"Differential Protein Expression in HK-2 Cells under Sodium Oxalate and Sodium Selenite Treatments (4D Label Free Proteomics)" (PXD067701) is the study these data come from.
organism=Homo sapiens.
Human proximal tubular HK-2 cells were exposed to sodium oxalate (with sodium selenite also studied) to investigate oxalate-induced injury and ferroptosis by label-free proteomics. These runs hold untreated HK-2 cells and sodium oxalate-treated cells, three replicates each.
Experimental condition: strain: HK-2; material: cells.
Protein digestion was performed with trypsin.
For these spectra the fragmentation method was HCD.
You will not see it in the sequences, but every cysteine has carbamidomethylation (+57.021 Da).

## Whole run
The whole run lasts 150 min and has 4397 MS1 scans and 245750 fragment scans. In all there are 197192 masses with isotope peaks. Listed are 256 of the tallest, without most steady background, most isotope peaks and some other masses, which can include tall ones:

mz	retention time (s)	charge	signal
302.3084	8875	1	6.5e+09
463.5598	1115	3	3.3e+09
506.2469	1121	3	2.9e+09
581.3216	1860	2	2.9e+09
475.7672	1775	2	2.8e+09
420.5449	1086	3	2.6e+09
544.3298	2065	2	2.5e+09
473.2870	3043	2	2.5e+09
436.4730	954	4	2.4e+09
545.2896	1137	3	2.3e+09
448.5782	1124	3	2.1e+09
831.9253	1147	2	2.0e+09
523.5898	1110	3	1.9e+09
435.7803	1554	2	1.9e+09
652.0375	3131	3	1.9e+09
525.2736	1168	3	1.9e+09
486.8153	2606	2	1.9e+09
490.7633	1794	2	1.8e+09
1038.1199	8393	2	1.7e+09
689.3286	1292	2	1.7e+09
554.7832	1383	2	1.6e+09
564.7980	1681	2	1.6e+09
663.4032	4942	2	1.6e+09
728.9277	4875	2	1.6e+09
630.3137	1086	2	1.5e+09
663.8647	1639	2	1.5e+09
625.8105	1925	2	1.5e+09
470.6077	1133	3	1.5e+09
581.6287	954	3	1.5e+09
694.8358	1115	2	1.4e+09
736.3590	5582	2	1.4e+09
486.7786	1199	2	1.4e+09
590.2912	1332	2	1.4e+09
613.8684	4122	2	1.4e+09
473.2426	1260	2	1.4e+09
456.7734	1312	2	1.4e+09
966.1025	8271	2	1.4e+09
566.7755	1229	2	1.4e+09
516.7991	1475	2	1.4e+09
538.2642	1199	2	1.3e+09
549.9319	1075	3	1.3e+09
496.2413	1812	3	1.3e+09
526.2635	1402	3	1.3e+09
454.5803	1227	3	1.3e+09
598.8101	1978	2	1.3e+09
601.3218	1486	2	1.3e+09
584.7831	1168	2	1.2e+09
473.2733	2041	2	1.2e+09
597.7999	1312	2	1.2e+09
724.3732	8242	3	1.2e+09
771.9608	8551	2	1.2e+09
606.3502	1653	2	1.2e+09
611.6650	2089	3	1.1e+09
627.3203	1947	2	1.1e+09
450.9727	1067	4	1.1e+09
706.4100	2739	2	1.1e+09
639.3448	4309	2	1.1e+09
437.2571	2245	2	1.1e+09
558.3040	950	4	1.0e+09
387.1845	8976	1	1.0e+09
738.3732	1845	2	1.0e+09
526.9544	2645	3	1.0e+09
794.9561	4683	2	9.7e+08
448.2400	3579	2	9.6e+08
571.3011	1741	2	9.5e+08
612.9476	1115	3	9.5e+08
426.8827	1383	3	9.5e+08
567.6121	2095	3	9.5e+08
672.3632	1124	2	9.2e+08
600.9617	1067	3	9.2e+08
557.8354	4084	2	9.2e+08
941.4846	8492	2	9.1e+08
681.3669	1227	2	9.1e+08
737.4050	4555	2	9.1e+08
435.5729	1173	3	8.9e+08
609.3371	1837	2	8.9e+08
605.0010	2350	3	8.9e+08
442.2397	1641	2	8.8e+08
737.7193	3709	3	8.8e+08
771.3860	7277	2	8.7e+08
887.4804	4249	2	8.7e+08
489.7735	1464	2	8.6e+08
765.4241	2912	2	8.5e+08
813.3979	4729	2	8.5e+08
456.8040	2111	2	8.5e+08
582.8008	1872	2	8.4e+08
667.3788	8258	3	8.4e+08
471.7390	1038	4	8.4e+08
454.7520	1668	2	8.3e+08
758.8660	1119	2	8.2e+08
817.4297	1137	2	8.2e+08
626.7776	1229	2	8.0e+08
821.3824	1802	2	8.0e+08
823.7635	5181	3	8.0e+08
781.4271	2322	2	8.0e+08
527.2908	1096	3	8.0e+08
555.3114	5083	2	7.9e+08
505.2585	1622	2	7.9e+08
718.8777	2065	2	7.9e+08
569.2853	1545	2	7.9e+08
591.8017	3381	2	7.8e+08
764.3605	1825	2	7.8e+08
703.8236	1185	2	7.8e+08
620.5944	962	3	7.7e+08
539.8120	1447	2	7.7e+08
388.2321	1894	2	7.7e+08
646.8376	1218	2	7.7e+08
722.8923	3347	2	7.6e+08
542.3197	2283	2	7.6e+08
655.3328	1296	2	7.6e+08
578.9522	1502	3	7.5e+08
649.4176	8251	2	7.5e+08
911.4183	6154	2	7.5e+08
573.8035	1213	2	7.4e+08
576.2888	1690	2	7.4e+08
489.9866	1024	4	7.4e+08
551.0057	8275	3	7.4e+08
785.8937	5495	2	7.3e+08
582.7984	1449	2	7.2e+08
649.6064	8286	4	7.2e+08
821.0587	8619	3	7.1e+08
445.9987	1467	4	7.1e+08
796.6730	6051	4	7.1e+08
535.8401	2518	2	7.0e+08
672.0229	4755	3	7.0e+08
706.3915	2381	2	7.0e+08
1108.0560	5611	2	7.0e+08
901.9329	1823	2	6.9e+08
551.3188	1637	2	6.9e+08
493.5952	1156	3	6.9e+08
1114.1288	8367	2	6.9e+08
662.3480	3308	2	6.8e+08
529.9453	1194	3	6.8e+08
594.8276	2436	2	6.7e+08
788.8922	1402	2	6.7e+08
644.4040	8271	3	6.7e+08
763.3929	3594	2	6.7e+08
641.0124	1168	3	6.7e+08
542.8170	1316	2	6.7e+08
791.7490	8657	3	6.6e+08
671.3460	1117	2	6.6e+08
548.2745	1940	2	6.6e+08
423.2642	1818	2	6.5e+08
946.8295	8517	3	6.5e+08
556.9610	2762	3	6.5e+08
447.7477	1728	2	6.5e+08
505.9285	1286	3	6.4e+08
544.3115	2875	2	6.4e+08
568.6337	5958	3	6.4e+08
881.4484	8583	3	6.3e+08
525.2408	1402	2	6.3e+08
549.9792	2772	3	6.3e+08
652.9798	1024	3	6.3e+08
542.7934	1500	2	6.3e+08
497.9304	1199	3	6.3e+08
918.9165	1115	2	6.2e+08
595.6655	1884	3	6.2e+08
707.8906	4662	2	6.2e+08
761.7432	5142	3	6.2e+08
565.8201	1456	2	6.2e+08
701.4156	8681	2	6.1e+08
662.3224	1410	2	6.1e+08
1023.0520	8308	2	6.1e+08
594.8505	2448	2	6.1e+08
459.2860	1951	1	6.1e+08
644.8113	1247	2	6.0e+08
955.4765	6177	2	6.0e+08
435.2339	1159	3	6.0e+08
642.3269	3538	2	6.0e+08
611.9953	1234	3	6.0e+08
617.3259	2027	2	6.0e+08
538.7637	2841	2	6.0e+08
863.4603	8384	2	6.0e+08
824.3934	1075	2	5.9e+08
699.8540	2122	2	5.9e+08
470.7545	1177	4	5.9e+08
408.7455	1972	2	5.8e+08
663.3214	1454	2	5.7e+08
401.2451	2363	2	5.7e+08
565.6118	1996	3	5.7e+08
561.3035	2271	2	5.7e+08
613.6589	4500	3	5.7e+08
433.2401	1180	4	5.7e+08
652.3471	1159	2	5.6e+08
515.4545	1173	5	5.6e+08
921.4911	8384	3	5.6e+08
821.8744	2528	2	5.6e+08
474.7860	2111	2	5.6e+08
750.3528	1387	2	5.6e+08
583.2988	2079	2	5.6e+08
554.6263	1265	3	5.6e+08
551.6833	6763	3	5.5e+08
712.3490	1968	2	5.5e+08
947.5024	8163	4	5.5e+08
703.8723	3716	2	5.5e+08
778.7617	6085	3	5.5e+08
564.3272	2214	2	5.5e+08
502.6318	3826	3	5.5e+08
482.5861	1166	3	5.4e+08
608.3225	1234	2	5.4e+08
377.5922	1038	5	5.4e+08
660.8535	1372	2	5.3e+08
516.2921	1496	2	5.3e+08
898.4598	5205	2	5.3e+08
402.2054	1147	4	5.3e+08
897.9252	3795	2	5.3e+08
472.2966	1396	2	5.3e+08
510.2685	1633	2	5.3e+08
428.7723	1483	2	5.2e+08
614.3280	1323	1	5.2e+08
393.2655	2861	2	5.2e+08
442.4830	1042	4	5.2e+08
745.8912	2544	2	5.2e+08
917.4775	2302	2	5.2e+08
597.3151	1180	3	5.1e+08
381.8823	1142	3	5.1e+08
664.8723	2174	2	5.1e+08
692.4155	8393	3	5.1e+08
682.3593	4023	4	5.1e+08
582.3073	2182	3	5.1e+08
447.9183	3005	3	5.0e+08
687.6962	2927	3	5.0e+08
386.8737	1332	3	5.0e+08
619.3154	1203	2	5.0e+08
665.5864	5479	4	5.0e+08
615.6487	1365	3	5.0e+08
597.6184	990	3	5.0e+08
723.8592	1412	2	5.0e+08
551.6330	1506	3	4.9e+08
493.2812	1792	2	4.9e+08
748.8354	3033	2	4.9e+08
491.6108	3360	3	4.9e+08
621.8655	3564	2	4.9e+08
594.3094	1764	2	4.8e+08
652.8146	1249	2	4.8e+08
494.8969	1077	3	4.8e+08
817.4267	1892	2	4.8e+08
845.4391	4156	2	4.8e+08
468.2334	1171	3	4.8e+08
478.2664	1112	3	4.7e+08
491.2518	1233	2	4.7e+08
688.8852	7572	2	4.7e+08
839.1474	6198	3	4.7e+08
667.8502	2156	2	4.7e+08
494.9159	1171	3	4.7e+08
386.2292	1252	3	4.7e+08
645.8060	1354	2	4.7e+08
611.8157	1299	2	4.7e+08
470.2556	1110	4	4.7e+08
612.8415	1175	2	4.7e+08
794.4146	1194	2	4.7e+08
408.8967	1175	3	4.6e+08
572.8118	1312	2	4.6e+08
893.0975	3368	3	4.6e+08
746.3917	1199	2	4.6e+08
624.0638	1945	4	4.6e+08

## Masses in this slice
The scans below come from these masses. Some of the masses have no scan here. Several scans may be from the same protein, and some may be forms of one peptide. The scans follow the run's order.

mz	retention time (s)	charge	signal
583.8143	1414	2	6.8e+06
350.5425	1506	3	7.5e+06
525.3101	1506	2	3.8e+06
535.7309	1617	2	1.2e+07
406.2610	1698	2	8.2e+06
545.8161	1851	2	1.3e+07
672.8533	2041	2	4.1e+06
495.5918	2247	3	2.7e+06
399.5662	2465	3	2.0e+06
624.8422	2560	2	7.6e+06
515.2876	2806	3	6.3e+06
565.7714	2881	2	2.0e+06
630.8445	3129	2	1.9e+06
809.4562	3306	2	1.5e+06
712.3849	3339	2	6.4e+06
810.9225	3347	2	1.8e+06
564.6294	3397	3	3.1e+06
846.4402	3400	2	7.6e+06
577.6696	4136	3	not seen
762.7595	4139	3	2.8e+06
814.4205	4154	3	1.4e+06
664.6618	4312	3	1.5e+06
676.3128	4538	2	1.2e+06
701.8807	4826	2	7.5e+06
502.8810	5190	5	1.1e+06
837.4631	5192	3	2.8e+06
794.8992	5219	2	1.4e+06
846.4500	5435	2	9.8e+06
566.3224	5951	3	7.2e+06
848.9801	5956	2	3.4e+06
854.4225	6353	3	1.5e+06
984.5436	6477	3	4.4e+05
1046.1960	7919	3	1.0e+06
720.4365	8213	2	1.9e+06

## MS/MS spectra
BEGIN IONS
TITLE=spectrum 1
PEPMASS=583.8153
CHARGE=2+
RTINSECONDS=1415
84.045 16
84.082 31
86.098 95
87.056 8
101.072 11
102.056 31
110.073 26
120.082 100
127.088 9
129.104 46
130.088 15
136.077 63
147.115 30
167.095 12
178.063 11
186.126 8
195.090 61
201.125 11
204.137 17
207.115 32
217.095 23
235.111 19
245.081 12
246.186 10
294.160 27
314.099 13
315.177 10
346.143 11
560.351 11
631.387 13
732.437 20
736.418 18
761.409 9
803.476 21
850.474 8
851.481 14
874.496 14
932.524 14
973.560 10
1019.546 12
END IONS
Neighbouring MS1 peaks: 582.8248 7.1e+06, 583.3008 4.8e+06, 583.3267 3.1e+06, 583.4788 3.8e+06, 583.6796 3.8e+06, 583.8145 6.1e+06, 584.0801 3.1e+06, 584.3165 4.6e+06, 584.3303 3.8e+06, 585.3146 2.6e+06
Explained peaks:
y_1 +K	147.115
y_2 +V	246.186
y_5 +SNL	560.351
y_6 +A	631.387
y_7 +T	732.437
y_8 +A	803.476
y_9 +E	932.524
y_10 +S	1019.546
b_2 +FS	235.111
y_1-H2O	129.104
y_1-NH3	130.088
b_3-H2O	346.143
a_2	207.115
immonium E-H2O	84.045
immonium K-NH3	84.082
immonium L/I	86.098
immonium N	87.056
immonium E	102.056
immonium F	120.082
Suggested sequence: FSEATASNLVK - 0.99
Protein: Gamma-adducin (ADD3, Q9UEY8)

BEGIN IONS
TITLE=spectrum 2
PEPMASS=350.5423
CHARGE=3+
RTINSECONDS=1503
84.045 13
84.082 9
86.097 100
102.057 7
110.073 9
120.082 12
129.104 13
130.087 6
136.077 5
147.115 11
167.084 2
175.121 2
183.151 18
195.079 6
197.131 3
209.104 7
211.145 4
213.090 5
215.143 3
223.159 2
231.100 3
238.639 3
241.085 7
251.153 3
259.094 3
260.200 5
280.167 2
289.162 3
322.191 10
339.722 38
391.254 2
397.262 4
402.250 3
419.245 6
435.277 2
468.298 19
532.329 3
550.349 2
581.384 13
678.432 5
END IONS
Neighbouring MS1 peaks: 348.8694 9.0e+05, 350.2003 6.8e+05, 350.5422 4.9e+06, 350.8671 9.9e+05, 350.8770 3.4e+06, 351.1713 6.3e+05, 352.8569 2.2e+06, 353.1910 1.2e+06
Explained peaks:
y_1 +K	147.115
y_2 +I	260.200
y_3 +H	397.262
y_4 +A	468.298
y_5 +I	581.384
y_6 +P	678.432
y_6²⁺	339.722
b_2 +EE	259.094
y_1-H2O	129.104
y_1-NH3	130.087
b_2-H2O	241.085
a_1	102.057
a_2	231.100
int. IP-CO	183.151
int. AH	209.104
int. IP	211.145
int. HI-CO	223.159
int. HI	251.153
int. IAH	322.191
int. PIAH	419.245
int. IAHI	435.277
int. PIAHI	532.329
immonium E-H2O	84.045
immonium K-NH3	84.082
immonium L/I	86.097
immonium H	110.073
Suggested sequence: EEIPIAHIK - 0.99
Protein: Small ribosomal subunit protein uS11m (MRPS11, P82912)

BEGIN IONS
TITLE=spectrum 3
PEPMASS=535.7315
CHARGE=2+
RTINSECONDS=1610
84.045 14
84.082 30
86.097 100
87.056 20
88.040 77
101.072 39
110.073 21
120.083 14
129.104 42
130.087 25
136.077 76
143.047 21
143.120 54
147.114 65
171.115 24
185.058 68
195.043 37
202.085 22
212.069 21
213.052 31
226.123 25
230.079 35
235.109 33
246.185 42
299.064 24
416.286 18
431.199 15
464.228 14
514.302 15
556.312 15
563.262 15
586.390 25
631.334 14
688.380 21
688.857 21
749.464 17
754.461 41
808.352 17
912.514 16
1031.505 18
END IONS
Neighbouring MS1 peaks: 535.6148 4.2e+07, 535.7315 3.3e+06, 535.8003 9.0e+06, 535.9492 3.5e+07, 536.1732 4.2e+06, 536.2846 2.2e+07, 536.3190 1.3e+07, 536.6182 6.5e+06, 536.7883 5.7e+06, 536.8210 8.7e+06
Explained peaks:
y_4	563.262
y_6 +NM	808.352
a_1	88.040
a_2	235.109
immonium E-H2O	84.045
immonium N	87.056
immonium Q	101.072
immonium F	120.083
Suggested sequence: DFNMMEQR - 0.45
Protein: Gamma-adducin (ADD3, Q9UEY8), if the peptide is right

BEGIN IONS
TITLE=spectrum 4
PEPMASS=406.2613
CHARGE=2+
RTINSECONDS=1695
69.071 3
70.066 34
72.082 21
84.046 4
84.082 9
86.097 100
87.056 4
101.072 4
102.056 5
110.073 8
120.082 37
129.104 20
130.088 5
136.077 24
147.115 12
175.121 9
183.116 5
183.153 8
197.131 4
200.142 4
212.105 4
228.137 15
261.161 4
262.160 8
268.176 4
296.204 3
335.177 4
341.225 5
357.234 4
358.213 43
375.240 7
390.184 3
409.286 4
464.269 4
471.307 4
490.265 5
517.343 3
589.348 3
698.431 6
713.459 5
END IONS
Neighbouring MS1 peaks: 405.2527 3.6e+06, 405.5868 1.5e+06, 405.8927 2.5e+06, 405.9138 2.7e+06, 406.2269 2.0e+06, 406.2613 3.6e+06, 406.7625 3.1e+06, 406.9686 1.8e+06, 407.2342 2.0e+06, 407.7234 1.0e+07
Explained peaks:
y_1 +K	147.115
y_2 +N	261.161
y_3 +P	358.213
b_2 +NL	228.137
y_1-H2O	129.104
y_1-NH3	130.088
a_1	87.056
a_2	200.142
immonium P	70.066
immonium K-NH3	84.082
immonium L/I	86.097
Suggested sequence: NLLLPNK - 0.45 or NLLLGPGK - 0.25
Protein: BCL-6 corepressor-like protein 1 (BCORL1, Q5H9F3), if the peptide is right

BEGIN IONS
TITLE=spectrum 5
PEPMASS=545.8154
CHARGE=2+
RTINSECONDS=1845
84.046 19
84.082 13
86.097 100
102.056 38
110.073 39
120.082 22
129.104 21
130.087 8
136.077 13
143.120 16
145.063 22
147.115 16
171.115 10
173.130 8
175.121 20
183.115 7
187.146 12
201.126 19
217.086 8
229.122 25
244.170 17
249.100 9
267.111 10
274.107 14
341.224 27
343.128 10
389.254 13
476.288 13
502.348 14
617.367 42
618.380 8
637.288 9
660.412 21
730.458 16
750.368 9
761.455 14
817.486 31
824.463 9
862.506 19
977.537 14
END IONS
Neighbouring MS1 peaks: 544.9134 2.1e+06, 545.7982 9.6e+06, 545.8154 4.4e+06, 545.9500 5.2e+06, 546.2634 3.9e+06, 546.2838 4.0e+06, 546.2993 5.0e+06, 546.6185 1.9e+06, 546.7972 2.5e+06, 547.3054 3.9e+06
Explained peaks:
y_1 +R	175.121
y_4 +ITS	476.288
y_6 +LA	660.412
y_7 +T	761.455
y_8 +T	862.506
y_9 +D	977.537
b_2 +ID	229.122
a_2	201.126
immonium L/I	86.097
Suggested sequence: IDTTLAITSR - 0.99
Protein: Mitochondrial import inner membrane translocase subunit Tim8 B (TIMM8B, Q9Y5J9)

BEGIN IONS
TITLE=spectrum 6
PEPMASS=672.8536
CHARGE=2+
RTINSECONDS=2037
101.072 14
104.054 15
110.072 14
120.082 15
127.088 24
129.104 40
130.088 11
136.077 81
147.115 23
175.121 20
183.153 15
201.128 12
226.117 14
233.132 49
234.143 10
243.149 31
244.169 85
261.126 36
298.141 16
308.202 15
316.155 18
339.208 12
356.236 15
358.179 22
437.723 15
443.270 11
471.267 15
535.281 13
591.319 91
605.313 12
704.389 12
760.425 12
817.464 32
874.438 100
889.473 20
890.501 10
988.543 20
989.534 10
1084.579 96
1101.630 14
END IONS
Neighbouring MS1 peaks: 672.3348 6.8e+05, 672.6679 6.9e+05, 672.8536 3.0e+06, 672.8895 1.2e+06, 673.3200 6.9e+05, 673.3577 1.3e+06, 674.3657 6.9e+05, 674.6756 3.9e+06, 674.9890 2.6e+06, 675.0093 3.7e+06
Explained peaks:
y_1 +R	175.121
y_5	591.319
y_8 +PGE	874.438
y_8²⁺	437.723
y_10 +PI	1084.579
b_2 +YP	261.126
b_3 +P	358.179
b_4 +I	471.267
a_2	233.132
a_4	443.270
int. SL	201.128
int. PPI	308.202
immonium Y	136.077
Suggested sequence: YPPIPGEESSLR - 0.70
Protein: Small ribosomal subunit protein uS11m (MRPS11, P82912), if the peptide is right

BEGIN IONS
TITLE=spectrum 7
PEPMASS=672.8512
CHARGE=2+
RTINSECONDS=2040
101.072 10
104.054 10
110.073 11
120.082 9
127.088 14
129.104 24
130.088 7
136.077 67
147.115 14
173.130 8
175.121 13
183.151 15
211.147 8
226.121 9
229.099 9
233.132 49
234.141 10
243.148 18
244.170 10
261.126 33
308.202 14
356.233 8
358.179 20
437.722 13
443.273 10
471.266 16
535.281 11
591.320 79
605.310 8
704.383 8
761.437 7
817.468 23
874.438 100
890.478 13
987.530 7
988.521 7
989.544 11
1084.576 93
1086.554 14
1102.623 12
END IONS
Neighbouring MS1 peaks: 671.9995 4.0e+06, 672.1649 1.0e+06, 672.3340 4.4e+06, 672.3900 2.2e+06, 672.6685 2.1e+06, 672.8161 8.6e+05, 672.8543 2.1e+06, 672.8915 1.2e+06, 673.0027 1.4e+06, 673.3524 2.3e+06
Explained peaks:
y_1 +R	175.121
y_5	591.320
y_8 +PGE	874.438
y_8²⁺	437.722
y_9 +I	987.530
y_10 +P	1084.576
b_2 +YP	261.126
b_3 +P	358.179
b_4 +I	471.266
a_2	233.132
a_4	443.273
int. PI-CO	183.151
int. PI	211.147
int. PPI	308.202
immonium Y	136.077
Suggested sequence: YPPIPGEESSLR - 0.75
Protein: Small ribosomal subunit protein uS11m (MRPS11, P82912), if the peptide is right

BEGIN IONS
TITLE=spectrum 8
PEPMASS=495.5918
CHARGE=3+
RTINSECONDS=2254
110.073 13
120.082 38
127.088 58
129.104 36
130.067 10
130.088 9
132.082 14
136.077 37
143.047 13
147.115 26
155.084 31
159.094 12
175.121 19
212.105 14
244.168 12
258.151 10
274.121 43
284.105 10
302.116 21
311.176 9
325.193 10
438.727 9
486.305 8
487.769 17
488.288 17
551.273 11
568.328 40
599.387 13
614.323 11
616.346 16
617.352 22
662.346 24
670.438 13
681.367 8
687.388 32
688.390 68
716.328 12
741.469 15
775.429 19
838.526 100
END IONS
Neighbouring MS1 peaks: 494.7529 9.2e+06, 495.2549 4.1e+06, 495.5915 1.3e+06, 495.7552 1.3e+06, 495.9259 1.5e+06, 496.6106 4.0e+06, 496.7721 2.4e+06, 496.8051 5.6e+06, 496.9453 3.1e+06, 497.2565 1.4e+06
Explained peaks:
y_1 +K	147.115
b_6	716.328
y_1-H2O	129.104
y_1-NH3	130.088
immonium F	120.082
immonium Y	136.077
Suggested sequence: DSIRDEYAFLQK - 0.50
Protein: Dynamin-1-like protein (DNM1L, O00429), if the peptide is right

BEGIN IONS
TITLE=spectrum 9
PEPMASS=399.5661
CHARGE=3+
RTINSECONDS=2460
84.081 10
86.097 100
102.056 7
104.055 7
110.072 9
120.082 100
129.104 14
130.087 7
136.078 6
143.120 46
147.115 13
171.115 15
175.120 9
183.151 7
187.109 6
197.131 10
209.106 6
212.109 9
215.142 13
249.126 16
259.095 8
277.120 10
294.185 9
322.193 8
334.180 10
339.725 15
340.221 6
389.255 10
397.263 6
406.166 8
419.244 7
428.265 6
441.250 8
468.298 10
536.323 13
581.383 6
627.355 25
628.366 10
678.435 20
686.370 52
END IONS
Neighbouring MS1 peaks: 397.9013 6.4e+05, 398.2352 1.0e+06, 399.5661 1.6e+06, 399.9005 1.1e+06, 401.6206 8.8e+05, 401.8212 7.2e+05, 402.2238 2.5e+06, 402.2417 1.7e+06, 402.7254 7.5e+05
Relative to scan 2, the neutral mass is about 147.07 Da heavier. Shared peaks include that scan's y_1, y_3, y_4, y_5, y_6 and y_6²⁺. Moved by the same mass: scan 2's b_2 to 406.166 (b_3 here).
Explained peaks:
y_1 +K	147.115
y_3 +HI	397.263
y_4 +A	468.298
y_5 +I	581.383
y_6 +P	678.435
y_6²⁺	339.725
b_2 +FE	277.120
b_3 +E	406.166
y_1-H2O	129.104
y_1-NH3	130.087
a_2	249.126
int. AH	209.106
int. EE	259.095
int. IAH	322.193
int. PIAH	419.244
immonium K-NH3	84.081
immonium L/I	86.097
immonium E	102.056
immonium H	110.072
immonium F	120.082
Suggested sequence: FEEIPIAHIK - 0.99
Protein: Small ribosomal subunit protein uS11m (MRPS11, P82912)

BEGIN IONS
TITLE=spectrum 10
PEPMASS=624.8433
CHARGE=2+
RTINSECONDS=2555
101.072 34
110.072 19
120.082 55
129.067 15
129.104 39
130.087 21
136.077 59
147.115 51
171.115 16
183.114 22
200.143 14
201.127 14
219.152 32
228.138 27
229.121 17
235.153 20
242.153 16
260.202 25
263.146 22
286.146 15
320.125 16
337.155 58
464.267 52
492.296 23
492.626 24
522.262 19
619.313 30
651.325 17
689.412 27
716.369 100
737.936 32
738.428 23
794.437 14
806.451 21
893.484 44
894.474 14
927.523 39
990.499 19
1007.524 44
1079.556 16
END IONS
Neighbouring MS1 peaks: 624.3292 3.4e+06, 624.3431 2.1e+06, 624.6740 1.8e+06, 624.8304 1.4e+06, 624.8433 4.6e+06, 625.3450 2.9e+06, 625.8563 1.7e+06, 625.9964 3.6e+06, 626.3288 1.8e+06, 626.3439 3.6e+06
Explained peaks:
y_1 +K	147.115
y_2 +L	260.202
y_7	806.451
y_8 +S	893.484
y_9 +N	1007.524
b_2 +GA	129.067
b_3 +L	242.153
y_1-H2O	129.104
y_1-NH3	130.087
y_9-NH3	990.499
a_2	101.072
immonium F	120.082
Suggested sequence: GALNSNDAFVLK - 0.99
Protein: Gelsolin (GSN, P06396)

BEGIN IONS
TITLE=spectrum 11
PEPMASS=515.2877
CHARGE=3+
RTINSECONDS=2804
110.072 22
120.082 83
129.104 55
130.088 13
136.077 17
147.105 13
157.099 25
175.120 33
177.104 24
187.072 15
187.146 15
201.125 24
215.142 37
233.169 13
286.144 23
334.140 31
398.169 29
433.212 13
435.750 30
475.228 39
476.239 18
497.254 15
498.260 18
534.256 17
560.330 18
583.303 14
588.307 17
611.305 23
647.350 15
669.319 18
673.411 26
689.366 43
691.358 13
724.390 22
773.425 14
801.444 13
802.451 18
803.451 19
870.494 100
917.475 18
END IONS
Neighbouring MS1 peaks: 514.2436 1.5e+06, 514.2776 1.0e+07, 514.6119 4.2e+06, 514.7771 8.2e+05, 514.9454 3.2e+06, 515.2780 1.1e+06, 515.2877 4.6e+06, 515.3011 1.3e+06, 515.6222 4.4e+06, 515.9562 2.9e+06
Explained peaks:
y_8	870.494
y_8²⁺	435.750
b_2 +VG	157.099
b_3 +E	286.144
b_4 +F	433.212
y_1-NH3	130.088
a_2	129.104
int. PGGYHV	611.305
immonium H	110.072
immonium F	120.082
immonium Y	136.077
Suggested sequence: VGEFLQPGGYHVLK - 0.85
Protein: Squalene monooxygenase (SQLE, Q14534)

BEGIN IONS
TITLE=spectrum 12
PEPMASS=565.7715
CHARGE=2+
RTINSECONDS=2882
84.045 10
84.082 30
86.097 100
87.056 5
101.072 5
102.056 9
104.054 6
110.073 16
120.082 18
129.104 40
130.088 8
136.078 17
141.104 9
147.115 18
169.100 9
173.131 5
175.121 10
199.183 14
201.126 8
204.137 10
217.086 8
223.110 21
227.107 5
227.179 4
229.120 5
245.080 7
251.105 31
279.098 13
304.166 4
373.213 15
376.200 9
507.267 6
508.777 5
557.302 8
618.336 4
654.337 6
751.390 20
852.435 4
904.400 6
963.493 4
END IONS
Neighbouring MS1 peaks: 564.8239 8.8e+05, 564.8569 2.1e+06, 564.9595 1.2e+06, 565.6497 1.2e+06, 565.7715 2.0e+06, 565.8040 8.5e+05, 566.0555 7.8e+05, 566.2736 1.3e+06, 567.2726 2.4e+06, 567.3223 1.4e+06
Explained peaks:
y_1 +K	147.115
y_4 +SCL	507.267
y_5 +F	654.337
y_6 +P	751.390
y_6²⁺	376.200
y_7 +T	852.435
b_2 +DY	279.098
y_1-H2O	129.104
y_1-NH3	130.088
a_2	251.105
immonium K-NH3	84.082
immonium L/I	86.097
immonium F	120.082
immonium Y	136.078
Suggested sequence: DYTPFSCLK - 0.99
Protein: DNA primase large subunit (PRIM2, P49643)

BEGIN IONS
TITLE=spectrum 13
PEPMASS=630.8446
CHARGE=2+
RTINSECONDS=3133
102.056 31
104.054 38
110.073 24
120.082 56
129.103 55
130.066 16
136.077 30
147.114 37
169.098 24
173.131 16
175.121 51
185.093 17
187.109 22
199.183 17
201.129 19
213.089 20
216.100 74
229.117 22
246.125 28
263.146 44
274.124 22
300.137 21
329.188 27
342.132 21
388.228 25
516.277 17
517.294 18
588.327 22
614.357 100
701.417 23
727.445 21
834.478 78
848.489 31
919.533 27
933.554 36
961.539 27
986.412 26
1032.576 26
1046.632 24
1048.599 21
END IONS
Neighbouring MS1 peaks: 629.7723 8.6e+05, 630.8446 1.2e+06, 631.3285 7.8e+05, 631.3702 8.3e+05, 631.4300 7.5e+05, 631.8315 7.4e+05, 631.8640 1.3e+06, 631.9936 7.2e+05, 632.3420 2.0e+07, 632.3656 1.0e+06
Explained peaks:
y_1 +K	147.114
y_5	517.294
y_6 +P	614.357
y_7 +L	727.445
y_9 +SF	961.539
y_10 +A	1032.576
b_3 +MPA	300.137
y_1-H2O	129.103
immonium M	104.054
immonium F	120.082
Suggested sequence: MPASFLPPSSVK - 0.99
Protein: Squalene monooxygenase (SQLE, Q14534)

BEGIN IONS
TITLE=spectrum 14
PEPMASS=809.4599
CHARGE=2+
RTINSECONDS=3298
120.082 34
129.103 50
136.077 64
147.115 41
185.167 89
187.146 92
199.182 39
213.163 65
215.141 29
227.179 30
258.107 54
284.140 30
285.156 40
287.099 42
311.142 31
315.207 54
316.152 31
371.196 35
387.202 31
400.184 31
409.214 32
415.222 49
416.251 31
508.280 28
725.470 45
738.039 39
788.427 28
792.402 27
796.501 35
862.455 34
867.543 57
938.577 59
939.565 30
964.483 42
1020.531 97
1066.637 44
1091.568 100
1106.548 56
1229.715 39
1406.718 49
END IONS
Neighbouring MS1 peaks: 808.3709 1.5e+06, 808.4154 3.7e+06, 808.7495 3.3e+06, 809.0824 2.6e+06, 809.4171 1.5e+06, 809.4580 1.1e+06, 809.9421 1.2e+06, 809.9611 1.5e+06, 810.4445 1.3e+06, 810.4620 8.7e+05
Explained peaks:
y_1 +K	147.115
y_3 +PA	315.207
y_4 +T	416.251
y_7 +PVL	725.470
y_8 +A	796.501
y_9 +A	867.543
y_10 +A	938.577
y_11 +Q	1066.637
y_12 +Y	1229.715
y_1-H2O	129.103
b_4-H2O	371.196
immonium Y	136.077
Suggested sequence: SSTLYQAAAPVLTPAK - 0.99
Protein: Dolichyl-diphosphooligosaccharide--protein glycosyltransferase subunit KCP2 (KRTCAP2, Q8N6L1)

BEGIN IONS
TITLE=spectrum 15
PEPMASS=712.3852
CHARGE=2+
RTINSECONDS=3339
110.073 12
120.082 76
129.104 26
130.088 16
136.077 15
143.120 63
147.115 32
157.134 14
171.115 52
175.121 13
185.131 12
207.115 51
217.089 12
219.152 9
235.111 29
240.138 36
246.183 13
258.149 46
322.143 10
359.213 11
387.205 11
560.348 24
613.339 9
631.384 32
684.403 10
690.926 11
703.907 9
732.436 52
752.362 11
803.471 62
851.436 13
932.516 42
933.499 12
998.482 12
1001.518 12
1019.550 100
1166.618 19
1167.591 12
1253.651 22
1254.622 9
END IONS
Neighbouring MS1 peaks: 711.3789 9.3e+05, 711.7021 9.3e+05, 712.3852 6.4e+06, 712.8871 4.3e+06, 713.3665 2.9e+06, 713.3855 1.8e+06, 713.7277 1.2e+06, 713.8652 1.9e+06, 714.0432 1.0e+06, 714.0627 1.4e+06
Relative to scan 1, this peptide measures about 257.14 Da heavier. The peaks in common include that scan's y_1, y_2, y_5, y_6, y_7, y_8, y_9 and y_10.
Explained peaks:
y_1 +K	147.115
y_2 +V	246.183
y_5 +SNL	560.348
y_6 +A	631.384
y_7 +T	732.436
y_8 +A	803.471
y_9 +E	932.516
y_10 +S	1019.550
y_11 +F	1166.618
y_12 +S	1253.651
b_2 +GL	171.115
b_3 +S	258.149
y_1-H2O	129.104
y_1-NH3	130.088
b_3-H2O	240.138
b_4-H2O	387.205
a_2	143.120
int. SF-CO	207.115
int. SF	235.111
int. SFS	322.143
immonium F	120.082
Suggested sequence: GLSFSEATASNLVK - 0.99
Protein: Gamma-adducin (ADD3, Q9UEY8)

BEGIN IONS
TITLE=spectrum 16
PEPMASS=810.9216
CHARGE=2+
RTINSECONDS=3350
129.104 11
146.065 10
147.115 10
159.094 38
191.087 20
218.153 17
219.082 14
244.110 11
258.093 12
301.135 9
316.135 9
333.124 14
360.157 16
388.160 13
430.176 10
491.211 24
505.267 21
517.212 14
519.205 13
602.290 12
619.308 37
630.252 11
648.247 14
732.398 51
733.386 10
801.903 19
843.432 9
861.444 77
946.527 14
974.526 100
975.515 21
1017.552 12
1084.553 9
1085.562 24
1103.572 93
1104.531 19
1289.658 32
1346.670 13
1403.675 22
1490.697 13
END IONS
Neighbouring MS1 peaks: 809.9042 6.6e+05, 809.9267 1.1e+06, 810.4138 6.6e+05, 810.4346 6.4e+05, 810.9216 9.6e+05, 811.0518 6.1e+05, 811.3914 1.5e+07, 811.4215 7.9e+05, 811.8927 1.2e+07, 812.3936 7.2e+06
Explained peaks:
y_9	946.527
y_10 +A	1017.552
y_13-H2O	1346.670
precursor-H2O²⁺	801.903
Suggested sequence: QQEFAAGVFSNPAVR - 0.55
Protein: Secretory carrier-associated membrane protein 3 (SCAMP3, O14828), if the peptide is right

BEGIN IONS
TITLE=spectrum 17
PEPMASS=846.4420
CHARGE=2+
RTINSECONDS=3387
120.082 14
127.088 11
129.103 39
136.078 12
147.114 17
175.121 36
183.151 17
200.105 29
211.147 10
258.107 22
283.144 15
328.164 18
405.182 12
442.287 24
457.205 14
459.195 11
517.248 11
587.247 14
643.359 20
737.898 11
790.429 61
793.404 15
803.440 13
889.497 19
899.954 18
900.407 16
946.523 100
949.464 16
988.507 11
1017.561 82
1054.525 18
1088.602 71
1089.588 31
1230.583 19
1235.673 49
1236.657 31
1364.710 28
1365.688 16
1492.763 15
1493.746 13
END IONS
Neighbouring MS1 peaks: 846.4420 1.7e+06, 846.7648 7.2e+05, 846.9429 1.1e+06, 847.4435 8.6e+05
Explained peaks:
y_1 +R	175.121
y_4 +PAV	442.287
y_6 +SN	643.359
y_7 +F	790.429
y_8 +V	889.497
y_9 +G	946.523
y_10 +A	1017.561
y_11 +A	1088.602
y_12 +F	1235.673
y_13 +E	1364.710
y_14 +Q	1492.763
b_2 +AQ	200.105
b_3 +Q	328.164
b_4 +E	457.205
b_5-NH3	587.247
int. NPA	283.144
int. QEF	405.182
immonium F	120.082
Suggested sequence: AQQEFAAGVFSNPAVR - 0.99
Protein: Secretory carrier-associated membrane protein 3 (SCAMP3, O14828)

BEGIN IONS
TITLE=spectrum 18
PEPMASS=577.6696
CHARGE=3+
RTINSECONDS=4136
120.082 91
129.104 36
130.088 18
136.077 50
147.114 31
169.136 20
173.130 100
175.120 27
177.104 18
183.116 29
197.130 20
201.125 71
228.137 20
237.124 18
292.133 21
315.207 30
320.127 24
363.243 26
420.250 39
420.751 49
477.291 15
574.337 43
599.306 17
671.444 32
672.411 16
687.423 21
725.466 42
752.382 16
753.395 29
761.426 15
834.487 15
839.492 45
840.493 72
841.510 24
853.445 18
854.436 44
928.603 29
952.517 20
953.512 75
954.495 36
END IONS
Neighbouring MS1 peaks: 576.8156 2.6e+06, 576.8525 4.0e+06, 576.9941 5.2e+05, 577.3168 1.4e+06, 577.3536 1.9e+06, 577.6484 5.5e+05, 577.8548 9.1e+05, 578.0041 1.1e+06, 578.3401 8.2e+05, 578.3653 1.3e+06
Relative to scan 14, this peptide measures about 113.08 Da heavier. Recurring here: that scan's y_1, y_3 and y_7.
Explained peaks:
y_1 +K	147.114
y_3 +PA	315.207
y_7	725.466
b_2 +IS	201.125
y_1-H2O	129.104
y_1-NH3	130.088
b_2-H2O	183.116
a_2	173.130
immonium Y	136.077
Suggested sequence: ISSTLYQAAAPVLTPAK - 0.90
Protein: Dolichyl-diphosphooligosaccharide--protein glycosyltransferase subunit KCP2 (KRTCAP2, Q8N6L1)

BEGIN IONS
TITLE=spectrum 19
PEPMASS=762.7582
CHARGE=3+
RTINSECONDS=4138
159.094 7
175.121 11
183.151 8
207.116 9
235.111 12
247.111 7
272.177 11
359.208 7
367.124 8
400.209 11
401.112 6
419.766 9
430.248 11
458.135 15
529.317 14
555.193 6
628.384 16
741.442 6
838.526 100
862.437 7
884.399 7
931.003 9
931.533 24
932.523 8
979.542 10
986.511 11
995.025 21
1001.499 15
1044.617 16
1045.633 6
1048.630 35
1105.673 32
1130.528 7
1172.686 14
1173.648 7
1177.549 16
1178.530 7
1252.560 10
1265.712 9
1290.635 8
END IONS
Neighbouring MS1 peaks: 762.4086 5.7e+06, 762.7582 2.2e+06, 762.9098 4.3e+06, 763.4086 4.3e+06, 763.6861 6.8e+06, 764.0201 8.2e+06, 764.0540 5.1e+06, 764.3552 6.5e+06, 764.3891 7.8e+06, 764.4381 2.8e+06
Explained peaks:
y_1 +R	175.121
y_8	931.533
y_9 +L	1044.617
y_10 +Q	1172.686
y_17²⁺	979.542
b_9	1001.499
Suggested sequence: KAEELTSQNIQLSNEVTLLR - 0.90
Protein: Cyclic AMP-dependent transcription factor ATF-7 (ATF7, P17544)

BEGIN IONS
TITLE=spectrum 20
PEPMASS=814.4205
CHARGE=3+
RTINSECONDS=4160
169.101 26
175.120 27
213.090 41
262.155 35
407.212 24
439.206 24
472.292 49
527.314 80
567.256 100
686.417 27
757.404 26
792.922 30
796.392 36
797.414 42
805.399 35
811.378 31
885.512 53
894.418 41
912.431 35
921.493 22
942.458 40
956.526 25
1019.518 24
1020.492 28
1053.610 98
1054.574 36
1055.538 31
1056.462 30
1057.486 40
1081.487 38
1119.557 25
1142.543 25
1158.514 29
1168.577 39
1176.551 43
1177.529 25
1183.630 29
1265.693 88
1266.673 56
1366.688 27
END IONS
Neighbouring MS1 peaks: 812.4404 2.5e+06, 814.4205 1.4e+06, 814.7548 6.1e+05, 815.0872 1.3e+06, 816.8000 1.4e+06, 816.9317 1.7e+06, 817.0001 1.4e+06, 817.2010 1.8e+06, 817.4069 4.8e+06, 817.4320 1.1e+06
Explained peaks:
y_6	686.417
y_9 +AGA	885.512
y_11 +PA	1053.610
y_11²⁺	527.314
y_13 +PD	1265.693
b_5	567.256
b_7 +PF	811.378
b_8 +T	912.431
b_10 +YT	1176.551
y_22-H2O²⁺	1168.577
b_8-H2O	894.418
b_9-H2O	1057.486
b_10-H2O	1158.514
int. PD	213.090
Suggested sequence: SHDVQPFTYTPDPAAGALNVNVK - 0.90
Protein: a variant or close relative of Nuclear factor of activated T-cells 5 (NFAT5, O94916)

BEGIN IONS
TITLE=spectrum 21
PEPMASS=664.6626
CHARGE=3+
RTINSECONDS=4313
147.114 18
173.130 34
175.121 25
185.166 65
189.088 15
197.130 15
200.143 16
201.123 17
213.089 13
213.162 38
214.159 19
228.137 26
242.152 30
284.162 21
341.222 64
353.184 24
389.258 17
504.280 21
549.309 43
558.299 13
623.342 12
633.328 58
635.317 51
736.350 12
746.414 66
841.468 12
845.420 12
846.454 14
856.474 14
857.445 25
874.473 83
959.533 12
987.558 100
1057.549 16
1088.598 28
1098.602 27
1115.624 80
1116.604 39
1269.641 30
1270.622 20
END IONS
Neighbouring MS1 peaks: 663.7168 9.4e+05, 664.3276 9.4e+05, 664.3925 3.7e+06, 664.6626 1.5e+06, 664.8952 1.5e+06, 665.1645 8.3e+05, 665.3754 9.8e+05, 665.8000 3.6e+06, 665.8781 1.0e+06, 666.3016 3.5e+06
Explained peaks: nothing assigned
Suggested sequence: no peptide assigned

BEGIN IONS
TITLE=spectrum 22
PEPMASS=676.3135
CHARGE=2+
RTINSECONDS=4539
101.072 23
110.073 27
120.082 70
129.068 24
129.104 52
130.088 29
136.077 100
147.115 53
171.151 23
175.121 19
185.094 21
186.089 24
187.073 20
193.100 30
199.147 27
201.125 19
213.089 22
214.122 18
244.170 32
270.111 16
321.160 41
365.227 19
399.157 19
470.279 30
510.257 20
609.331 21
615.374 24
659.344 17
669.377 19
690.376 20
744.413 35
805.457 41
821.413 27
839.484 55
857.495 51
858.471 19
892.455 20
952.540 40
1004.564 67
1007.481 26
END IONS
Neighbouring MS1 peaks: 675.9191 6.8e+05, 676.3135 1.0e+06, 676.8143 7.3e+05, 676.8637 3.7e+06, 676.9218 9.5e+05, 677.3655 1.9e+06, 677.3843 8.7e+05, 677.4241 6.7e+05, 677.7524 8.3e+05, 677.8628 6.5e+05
Explained peaks:
y_1 +R	175.121
y_6	690.376
y_7 +M	821.413
y_8 +A	892.455
y_9 +D	1007.481
b_2 +DA	187.073
Suggested sequence: DAGTDAMDVLMGR - 0.90
Protein: Dynamin-1-like protein (DNM1L, O00429)

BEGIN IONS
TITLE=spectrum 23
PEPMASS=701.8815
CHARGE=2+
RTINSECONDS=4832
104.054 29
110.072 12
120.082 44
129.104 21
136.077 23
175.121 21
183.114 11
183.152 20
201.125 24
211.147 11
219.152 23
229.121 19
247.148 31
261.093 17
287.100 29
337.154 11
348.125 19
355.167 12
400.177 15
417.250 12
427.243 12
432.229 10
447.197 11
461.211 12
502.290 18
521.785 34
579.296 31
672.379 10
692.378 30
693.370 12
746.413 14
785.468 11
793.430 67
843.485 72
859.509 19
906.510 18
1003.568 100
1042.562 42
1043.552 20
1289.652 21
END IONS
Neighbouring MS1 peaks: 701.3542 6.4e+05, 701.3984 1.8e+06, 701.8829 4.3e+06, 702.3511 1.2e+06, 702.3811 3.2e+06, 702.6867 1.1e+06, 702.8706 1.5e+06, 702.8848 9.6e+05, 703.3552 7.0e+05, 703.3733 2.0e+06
Explained peaks:
y_4	417.250
y_8	843.485
b_2 +IS	201.125
b_4 +ME	461.211
y_1-H2O	129.104
b_2-H2O	183.114
precursor-NH3²⁺	693.370
int. SME	348.125
int. VPVM	427.243
int. SMEV	447.197
immonium M	104.054
Suggested sequence: ISMEVPVMVVNGK - 0.90
Protein: Gamma-adducin (ADD3, Q9UEY8)

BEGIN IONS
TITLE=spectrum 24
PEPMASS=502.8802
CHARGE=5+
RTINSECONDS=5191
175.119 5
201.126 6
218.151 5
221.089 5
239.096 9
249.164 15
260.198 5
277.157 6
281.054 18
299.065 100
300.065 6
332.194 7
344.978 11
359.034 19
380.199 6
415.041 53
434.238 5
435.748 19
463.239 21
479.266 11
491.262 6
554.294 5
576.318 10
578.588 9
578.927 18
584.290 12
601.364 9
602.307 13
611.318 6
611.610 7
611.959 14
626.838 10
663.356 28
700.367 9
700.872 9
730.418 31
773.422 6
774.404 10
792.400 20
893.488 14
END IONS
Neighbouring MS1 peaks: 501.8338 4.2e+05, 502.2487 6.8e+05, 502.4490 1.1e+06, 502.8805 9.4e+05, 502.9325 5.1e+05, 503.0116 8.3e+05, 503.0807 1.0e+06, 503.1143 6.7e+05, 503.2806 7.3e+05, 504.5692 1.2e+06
Explained peaks:
y_2 +LK	260.198
y_8²⁺	435.748
b_11²⁺	626.838
b_12²⁺ +F	700.367
y_9-NH3²⁺	491.262
a_2	201.126
b_12²⁺ iso1	700.872
Suggested sequence: DLKEPDRIVGEFLQPGGYHVLK - 0.60
Protein: Squalene monooxygenase (SQLE, Q14534), if the peptide is right

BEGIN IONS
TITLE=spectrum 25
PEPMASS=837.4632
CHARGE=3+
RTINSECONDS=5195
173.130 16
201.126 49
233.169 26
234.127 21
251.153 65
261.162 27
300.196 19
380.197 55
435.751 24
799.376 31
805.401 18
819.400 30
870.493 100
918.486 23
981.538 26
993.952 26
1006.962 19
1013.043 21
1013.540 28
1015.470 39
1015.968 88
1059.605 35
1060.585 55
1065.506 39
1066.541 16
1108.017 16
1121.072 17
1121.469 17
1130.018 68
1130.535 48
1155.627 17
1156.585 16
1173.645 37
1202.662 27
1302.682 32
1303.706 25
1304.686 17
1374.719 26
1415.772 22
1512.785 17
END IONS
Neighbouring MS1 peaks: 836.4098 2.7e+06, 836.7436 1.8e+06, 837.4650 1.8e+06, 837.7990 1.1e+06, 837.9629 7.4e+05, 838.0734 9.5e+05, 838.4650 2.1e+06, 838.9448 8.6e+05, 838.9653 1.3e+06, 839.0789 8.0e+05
Explained peaks:
y_8	870.493
y_8²⁺	435.751
y_18²⁺	1013.043
b_13	1512.785
a_2	201.126
y_18²⁺ iso1	1013.540
Suggested sequence: DLKEPDRIVGEFLQPGGYHVLK - 0.60
Protein: Squalene monooxygenase (SQLE, Q14534), if the peptide is right

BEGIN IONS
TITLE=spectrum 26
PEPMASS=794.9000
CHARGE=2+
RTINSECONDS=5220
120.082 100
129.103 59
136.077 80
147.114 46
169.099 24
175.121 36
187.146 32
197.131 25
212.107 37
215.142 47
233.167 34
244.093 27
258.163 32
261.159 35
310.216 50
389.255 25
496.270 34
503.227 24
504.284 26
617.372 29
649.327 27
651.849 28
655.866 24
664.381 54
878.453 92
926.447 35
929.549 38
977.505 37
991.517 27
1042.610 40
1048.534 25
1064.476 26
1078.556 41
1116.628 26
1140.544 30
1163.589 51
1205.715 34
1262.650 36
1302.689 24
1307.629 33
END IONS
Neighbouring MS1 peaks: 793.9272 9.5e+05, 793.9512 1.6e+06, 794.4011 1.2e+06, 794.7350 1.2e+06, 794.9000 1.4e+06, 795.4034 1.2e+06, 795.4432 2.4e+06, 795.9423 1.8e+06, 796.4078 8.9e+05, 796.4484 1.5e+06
Explained peaks:
y_1 +R	175.121
y_5	649.327
y_7 +YN	926.447
y_9 +DV	1140.544
immonium F	120.082
immonium Y	136.077
Suggested sequence: YATLDVYNPFETR - 0.40
Protein: Secretory carrier-associated membrane protein 3 (SCAMP3, O14828), if the peptide is right

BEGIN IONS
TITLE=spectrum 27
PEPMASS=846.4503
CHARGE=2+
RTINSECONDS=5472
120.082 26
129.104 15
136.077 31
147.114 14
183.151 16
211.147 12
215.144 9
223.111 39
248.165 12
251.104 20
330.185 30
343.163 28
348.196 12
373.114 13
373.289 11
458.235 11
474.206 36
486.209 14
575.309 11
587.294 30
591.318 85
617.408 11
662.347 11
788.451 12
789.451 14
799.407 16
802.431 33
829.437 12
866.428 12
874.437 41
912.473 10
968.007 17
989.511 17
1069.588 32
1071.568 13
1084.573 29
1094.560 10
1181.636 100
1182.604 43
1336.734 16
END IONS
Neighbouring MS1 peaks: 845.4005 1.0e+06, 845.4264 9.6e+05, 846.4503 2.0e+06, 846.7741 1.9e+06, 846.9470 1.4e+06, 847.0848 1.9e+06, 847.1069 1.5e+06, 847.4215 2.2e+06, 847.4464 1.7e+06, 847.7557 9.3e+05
Explained peaks:
y_5	591.318
y_8 +PGE	874.437
y_10 +PI	1084.573
y_11 +P	1181.636
b_3 +FSI	348.196
b_3-H2O	330.185
immonium F	120.082
immonium Y	136.077
Suggested sequence: FSIYPPIPGEESSLR - 0.90
Protein: Small ribosomal subunit protein uS11m (MRPS11, P82912)

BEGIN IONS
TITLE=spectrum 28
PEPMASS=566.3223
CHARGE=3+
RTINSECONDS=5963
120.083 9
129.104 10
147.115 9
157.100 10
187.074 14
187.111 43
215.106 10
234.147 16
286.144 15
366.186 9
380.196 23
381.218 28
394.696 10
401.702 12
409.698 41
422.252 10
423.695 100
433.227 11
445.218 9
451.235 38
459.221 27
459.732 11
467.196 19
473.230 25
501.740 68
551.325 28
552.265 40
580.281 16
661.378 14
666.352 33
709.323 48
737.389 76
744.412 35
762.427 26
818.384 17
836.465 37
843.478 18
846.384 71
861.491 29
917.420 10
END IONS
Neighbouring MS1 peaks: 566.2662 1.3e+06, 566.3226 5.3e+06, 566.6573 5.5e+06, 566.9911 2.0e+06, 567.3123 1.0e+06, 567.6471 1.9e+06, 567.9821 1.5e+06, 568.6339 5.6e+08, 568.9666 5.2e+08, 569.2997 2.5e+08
Explained peaks:
y_1 +K	147.115
y_2 +S	234.147
y_3 +F	381.218
y_5 +GL	551.325
y_6 +D	666.352
y_7 +A	737.389
y_8 +V	836.465
b_3 +ELH	380.196
b_4 +A	451.235
b_6 +PL	661.378
b_7 +T	762.427
b_8 +V	861.491
y_1-H2O	129.104
b_4-H2O	433.227
b_7-H2O	744.412
b_8-H2O	843.478
b_8-H2O²⁺	422.252
int. AD	187.074
int. VAD	286.144
immonium F	120.083
Suggested sequence: ELHAPLTVVADGLFSK - 0.99
Protein: Squalene monooxygenase (SQLE, Q14534)

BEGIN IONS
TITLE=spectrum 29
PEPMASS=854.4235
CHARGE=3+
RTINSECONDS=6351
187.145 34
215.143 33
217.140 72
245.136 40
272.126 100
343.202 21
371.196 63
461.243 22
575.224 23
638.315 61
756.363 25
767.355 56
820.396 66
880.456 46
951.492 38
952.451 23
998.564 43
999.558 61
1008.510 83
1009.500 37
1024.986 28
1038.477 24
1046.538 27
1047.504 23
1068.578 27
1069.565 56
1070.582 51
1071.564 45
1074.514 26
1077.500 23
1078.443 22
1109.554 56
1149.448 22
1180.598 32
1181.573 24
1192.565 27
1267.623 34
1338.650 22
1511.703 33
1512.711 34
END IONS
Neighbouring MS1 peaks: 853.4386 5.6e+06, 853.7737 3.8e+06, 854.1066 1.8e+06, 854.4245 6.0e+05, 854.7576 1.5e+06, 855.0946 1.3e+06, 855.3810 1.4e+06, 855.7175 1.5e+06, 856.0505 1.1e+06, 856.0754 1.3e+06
Explained peaks:
y_19²⁺	1009.500
b_10	756.363
b_23²⁺	1077.500
Suggested sequence: NVASGGGGVGDGVQEPTTGNWRGM(+15.99)LK selected as M+1 - 0.35
Protein: Dynamin-1-like protein (DNM1L, O00429), if the peptide is right

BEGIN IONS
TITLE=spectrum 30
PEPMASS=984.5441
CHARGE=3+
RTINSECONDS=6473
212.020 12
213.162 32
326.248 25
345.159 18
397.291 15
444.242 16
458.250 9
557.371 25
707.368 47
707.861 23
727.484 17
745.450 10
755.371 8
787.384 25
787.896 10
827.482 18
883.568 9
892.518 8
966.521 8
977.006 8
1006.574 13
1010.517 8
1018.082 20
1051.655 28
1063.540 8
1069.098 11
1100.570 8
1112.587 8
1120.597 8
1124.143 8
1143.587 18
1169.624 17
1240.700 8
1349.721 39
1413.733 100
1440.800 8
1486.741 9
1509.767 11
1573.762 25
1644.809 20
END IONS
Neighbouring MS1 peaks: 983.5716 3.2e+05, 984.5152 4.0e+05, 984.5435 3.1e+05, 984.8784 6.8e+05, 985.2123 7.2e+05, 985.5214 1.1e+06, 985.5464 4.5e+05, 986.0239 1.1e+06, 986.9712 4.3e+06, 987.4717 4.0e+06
Explained peaks:
y_6	727.484
y_8 +GV	883.568
y_10 +PA	1051.655
y_13 +CTQ	1440.800
y_19²⁺	1018.082
Suggested sequence: DGSTLTLQTPSSPILCTQPAGVPEILKK - 0.60
Protein: Nuclear factor of activated T-cells 5 (NFAT5, O94916), if the peptide is right

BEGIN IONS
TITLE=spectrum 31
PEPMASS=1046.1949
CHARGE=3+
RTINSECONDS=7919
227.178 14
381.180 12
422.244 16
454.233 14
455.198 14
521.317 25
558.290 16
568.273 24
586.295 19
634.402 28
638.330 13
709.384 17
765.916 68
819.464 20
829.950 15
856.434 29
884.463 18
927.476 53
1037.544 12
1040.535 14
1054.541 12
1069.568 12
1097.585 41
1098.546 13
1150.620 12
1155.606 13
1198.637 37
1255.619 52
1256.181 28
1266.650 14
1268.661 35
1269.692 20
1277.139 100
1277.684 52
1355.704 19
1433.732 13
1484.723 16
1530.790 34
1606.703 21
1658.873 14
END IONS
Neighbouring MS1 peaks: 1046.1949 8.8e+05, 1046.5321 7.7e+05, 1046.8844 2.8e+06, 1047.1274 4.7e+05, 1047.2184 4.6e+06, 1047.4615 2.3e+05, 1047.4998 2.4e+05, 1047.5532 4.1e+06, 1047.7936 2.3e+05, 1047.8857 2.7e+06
Explained peaks:
y_11	1150.620
y_14 +PAD	1433.732
y_15 +P	1530.790
b_11²⁺	558.290
b_15	1606.703
b_11-NH3	1098.546
Suggested sequence: KIIMIGDGATDMEACPPADAFIGFGGNVIR - 0.60
Protein: Phosphoserine phosphatase (PSPH, P78330), if the peptide is right

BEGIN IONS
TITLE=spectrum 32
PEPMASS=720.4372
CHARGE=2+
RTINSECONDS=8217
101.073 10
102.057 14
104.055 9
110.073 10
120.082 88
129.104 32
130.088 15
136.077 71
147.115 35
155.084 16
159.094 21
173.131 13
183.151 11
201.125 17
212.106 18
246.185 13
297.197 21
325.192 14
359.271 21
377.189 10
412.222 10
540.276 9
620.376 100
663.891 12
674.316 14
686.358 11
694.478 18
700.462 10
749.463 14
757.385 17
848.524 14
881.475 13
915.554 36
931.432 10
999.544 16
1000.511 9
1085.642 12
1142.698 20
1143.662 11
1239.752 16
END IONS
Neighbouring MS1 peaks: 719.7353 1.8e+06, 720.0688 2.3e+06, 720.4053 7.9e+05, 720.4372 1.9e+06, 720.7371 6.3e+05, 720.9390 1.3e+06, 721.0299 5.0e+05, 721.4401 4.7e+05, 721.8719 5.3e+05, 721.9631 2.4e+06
Explained peaks:
y_1 +K	147.115
y_2 +V	246.185
y_3 +L	359.271
y_6 +ILD	700.462
y_8 +SQ	915.554
y_10 +GI	1085.642
y_11 +G	1142.698
y_12 +P	1239.752
y_12²⁺	620.376
y_13²⁺ +S	663.891
b_2 +IS	201.125
b_5 +PGG	412.222
y_1-H2O	129.104
y_1-NH3	130.088
a_2	173.131
int. PGG	212.106
int. PGGI	325.192
immonium Q	101.073
Suggested sequence: ISPGGISQILDLVK - 0.99
Protein: DNA primase large subunit (PRIM2, P49643)

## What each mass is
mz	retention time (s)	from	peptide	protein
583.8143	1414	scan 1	FSEATASNLVK	ADD3
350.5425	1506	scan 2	EEIPIAHIK	MRPS11
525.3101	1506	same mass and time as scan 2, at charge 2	EEIPIAHIK	MRPS11
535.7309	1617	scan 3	DFNMMEQR (only a guess)	ADD3, if the peptide is right
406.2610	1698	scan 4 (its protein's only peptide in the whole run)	NLLLPNK (only a guess)	BCORL1, if the peptide is right (rests on one peptide)
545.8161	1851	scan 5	IDTTLAITSR	TIMM8B
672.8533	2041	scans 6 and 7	YPPIPGEESSLR (uncertain)	MRPS11, if the peptide is right
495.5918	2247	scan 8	DSIRDEYAFLQK (only a guess)	DNM1L, if the peptide is right
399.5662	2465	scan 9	FEEIPIAHIK	MRPS11
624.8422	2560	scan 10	GALNSNDAFVLK	GSN
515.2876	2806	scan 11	VGEFLQPGGYHVLK	SQLE
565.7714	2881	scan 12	DYTPFSCLK	PRIM2
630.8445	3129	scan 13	MPASFLPPSSVK	SQLE
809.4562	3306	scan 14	SSTLYQAAAPVLTPAK	KRTCAP2
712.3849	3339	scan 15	GLSFSEATASNLVK	ADD3
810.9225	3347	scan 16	QQEFAAGVFSNPAVR (uncertain)	SCAMP3, if the peptide is right
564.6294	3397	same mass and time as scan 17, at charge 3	AQQEFAAGVFSNPAVR	SCAMP3
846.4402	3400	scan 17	AQQEFAAGVFSNPAVR	SCAMP3
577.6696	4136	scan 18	ISSTLYQAAAPVLTPAK	KRTCAP2
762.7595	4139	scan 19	KAEELTSQNIQLSNEVTLLR	ATF7
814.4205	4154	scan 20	SHDVQPFTYTPDPAAGALNVNVK	a variant or close relative of NFAT5
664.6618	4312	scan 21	unassigned	-
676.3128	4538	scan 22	DAGTDAMDVLMGR	DNM1L
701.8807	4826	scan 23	ISMEVPVMVVNGK	ADD3
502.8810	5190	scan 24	DLKEPDRIVGEFLQPGGYHVLK (uncertain)	SQLE, if the peptide is right
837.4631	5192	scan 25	DLKEPDRIVGEFLQPGGYHVLK (uncertain)	SQLE, if the peptide is right
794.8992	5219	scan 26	YATLDVYNPFETR (only a guess)	SCAMP3, if the peptide is right
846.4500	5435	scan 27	FSIYPPIPGEESSLR	MRPS11
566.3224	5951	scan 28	ELHAPLTVVADGLFSK	SQLE
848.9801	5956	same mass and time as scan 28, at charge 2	ELHAPLTVVADGLFSK	SQLE
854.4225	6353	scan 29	NVASGGGGVGDGVQEPTTGNWRGM(+15.99)LK selected as M+1 (only a guess)	DNM1L, if the peptide is right
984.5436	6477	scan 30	DGSTLTLQTPSSPILCTQPAGVPEILKK (uncertain)	NFAT5, if the peptide is right
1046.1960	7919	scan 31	KIIMIGDGATDMEACPPADAFIGFGGNVIR (uncertain)	PSPH, if the peptide is right
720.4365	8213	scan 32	ISPGGISQILDLVK	PRIM2

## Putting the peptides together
- Scans 1, 15 and 23: 3 peptides of Gamma-adducin (ADD3, Q9UEY8). These scans cover residues 178-191 and 620-632 of its 706 residues. Scan 3 may belong here too.
- Scans 2, 9 and 27: 3 peptides of Small ribosomal subunit protein uS11m (MRPS11, P82912). These scans cover residues 60-74 and 80-89 of its 194 residues. Scans 6 and 7 may belong here too.
- Scans 11, 13 and 28: 3 peptides of Squalene monooxygenase (SQLE, Q14534). These scans cover residues 163-176, 275-290 and 388-399 of its 574 residues. Scans 24 and 25 may belong here too.
- Scans 12 and 32: 2 peptides of DNA primase large subunit (PRIM2, P49643). These scans cover residues 361-369 and 403-416 of its 509 residues.
- Scans 14 and 18: 2 peptides of Dolichyl-diphosphooligosaccharide--protein glycosyltransferase subunit KCP2 (KRTCAP2, Q8N6L1). These scans cover residues 111-127 of its 136 residues.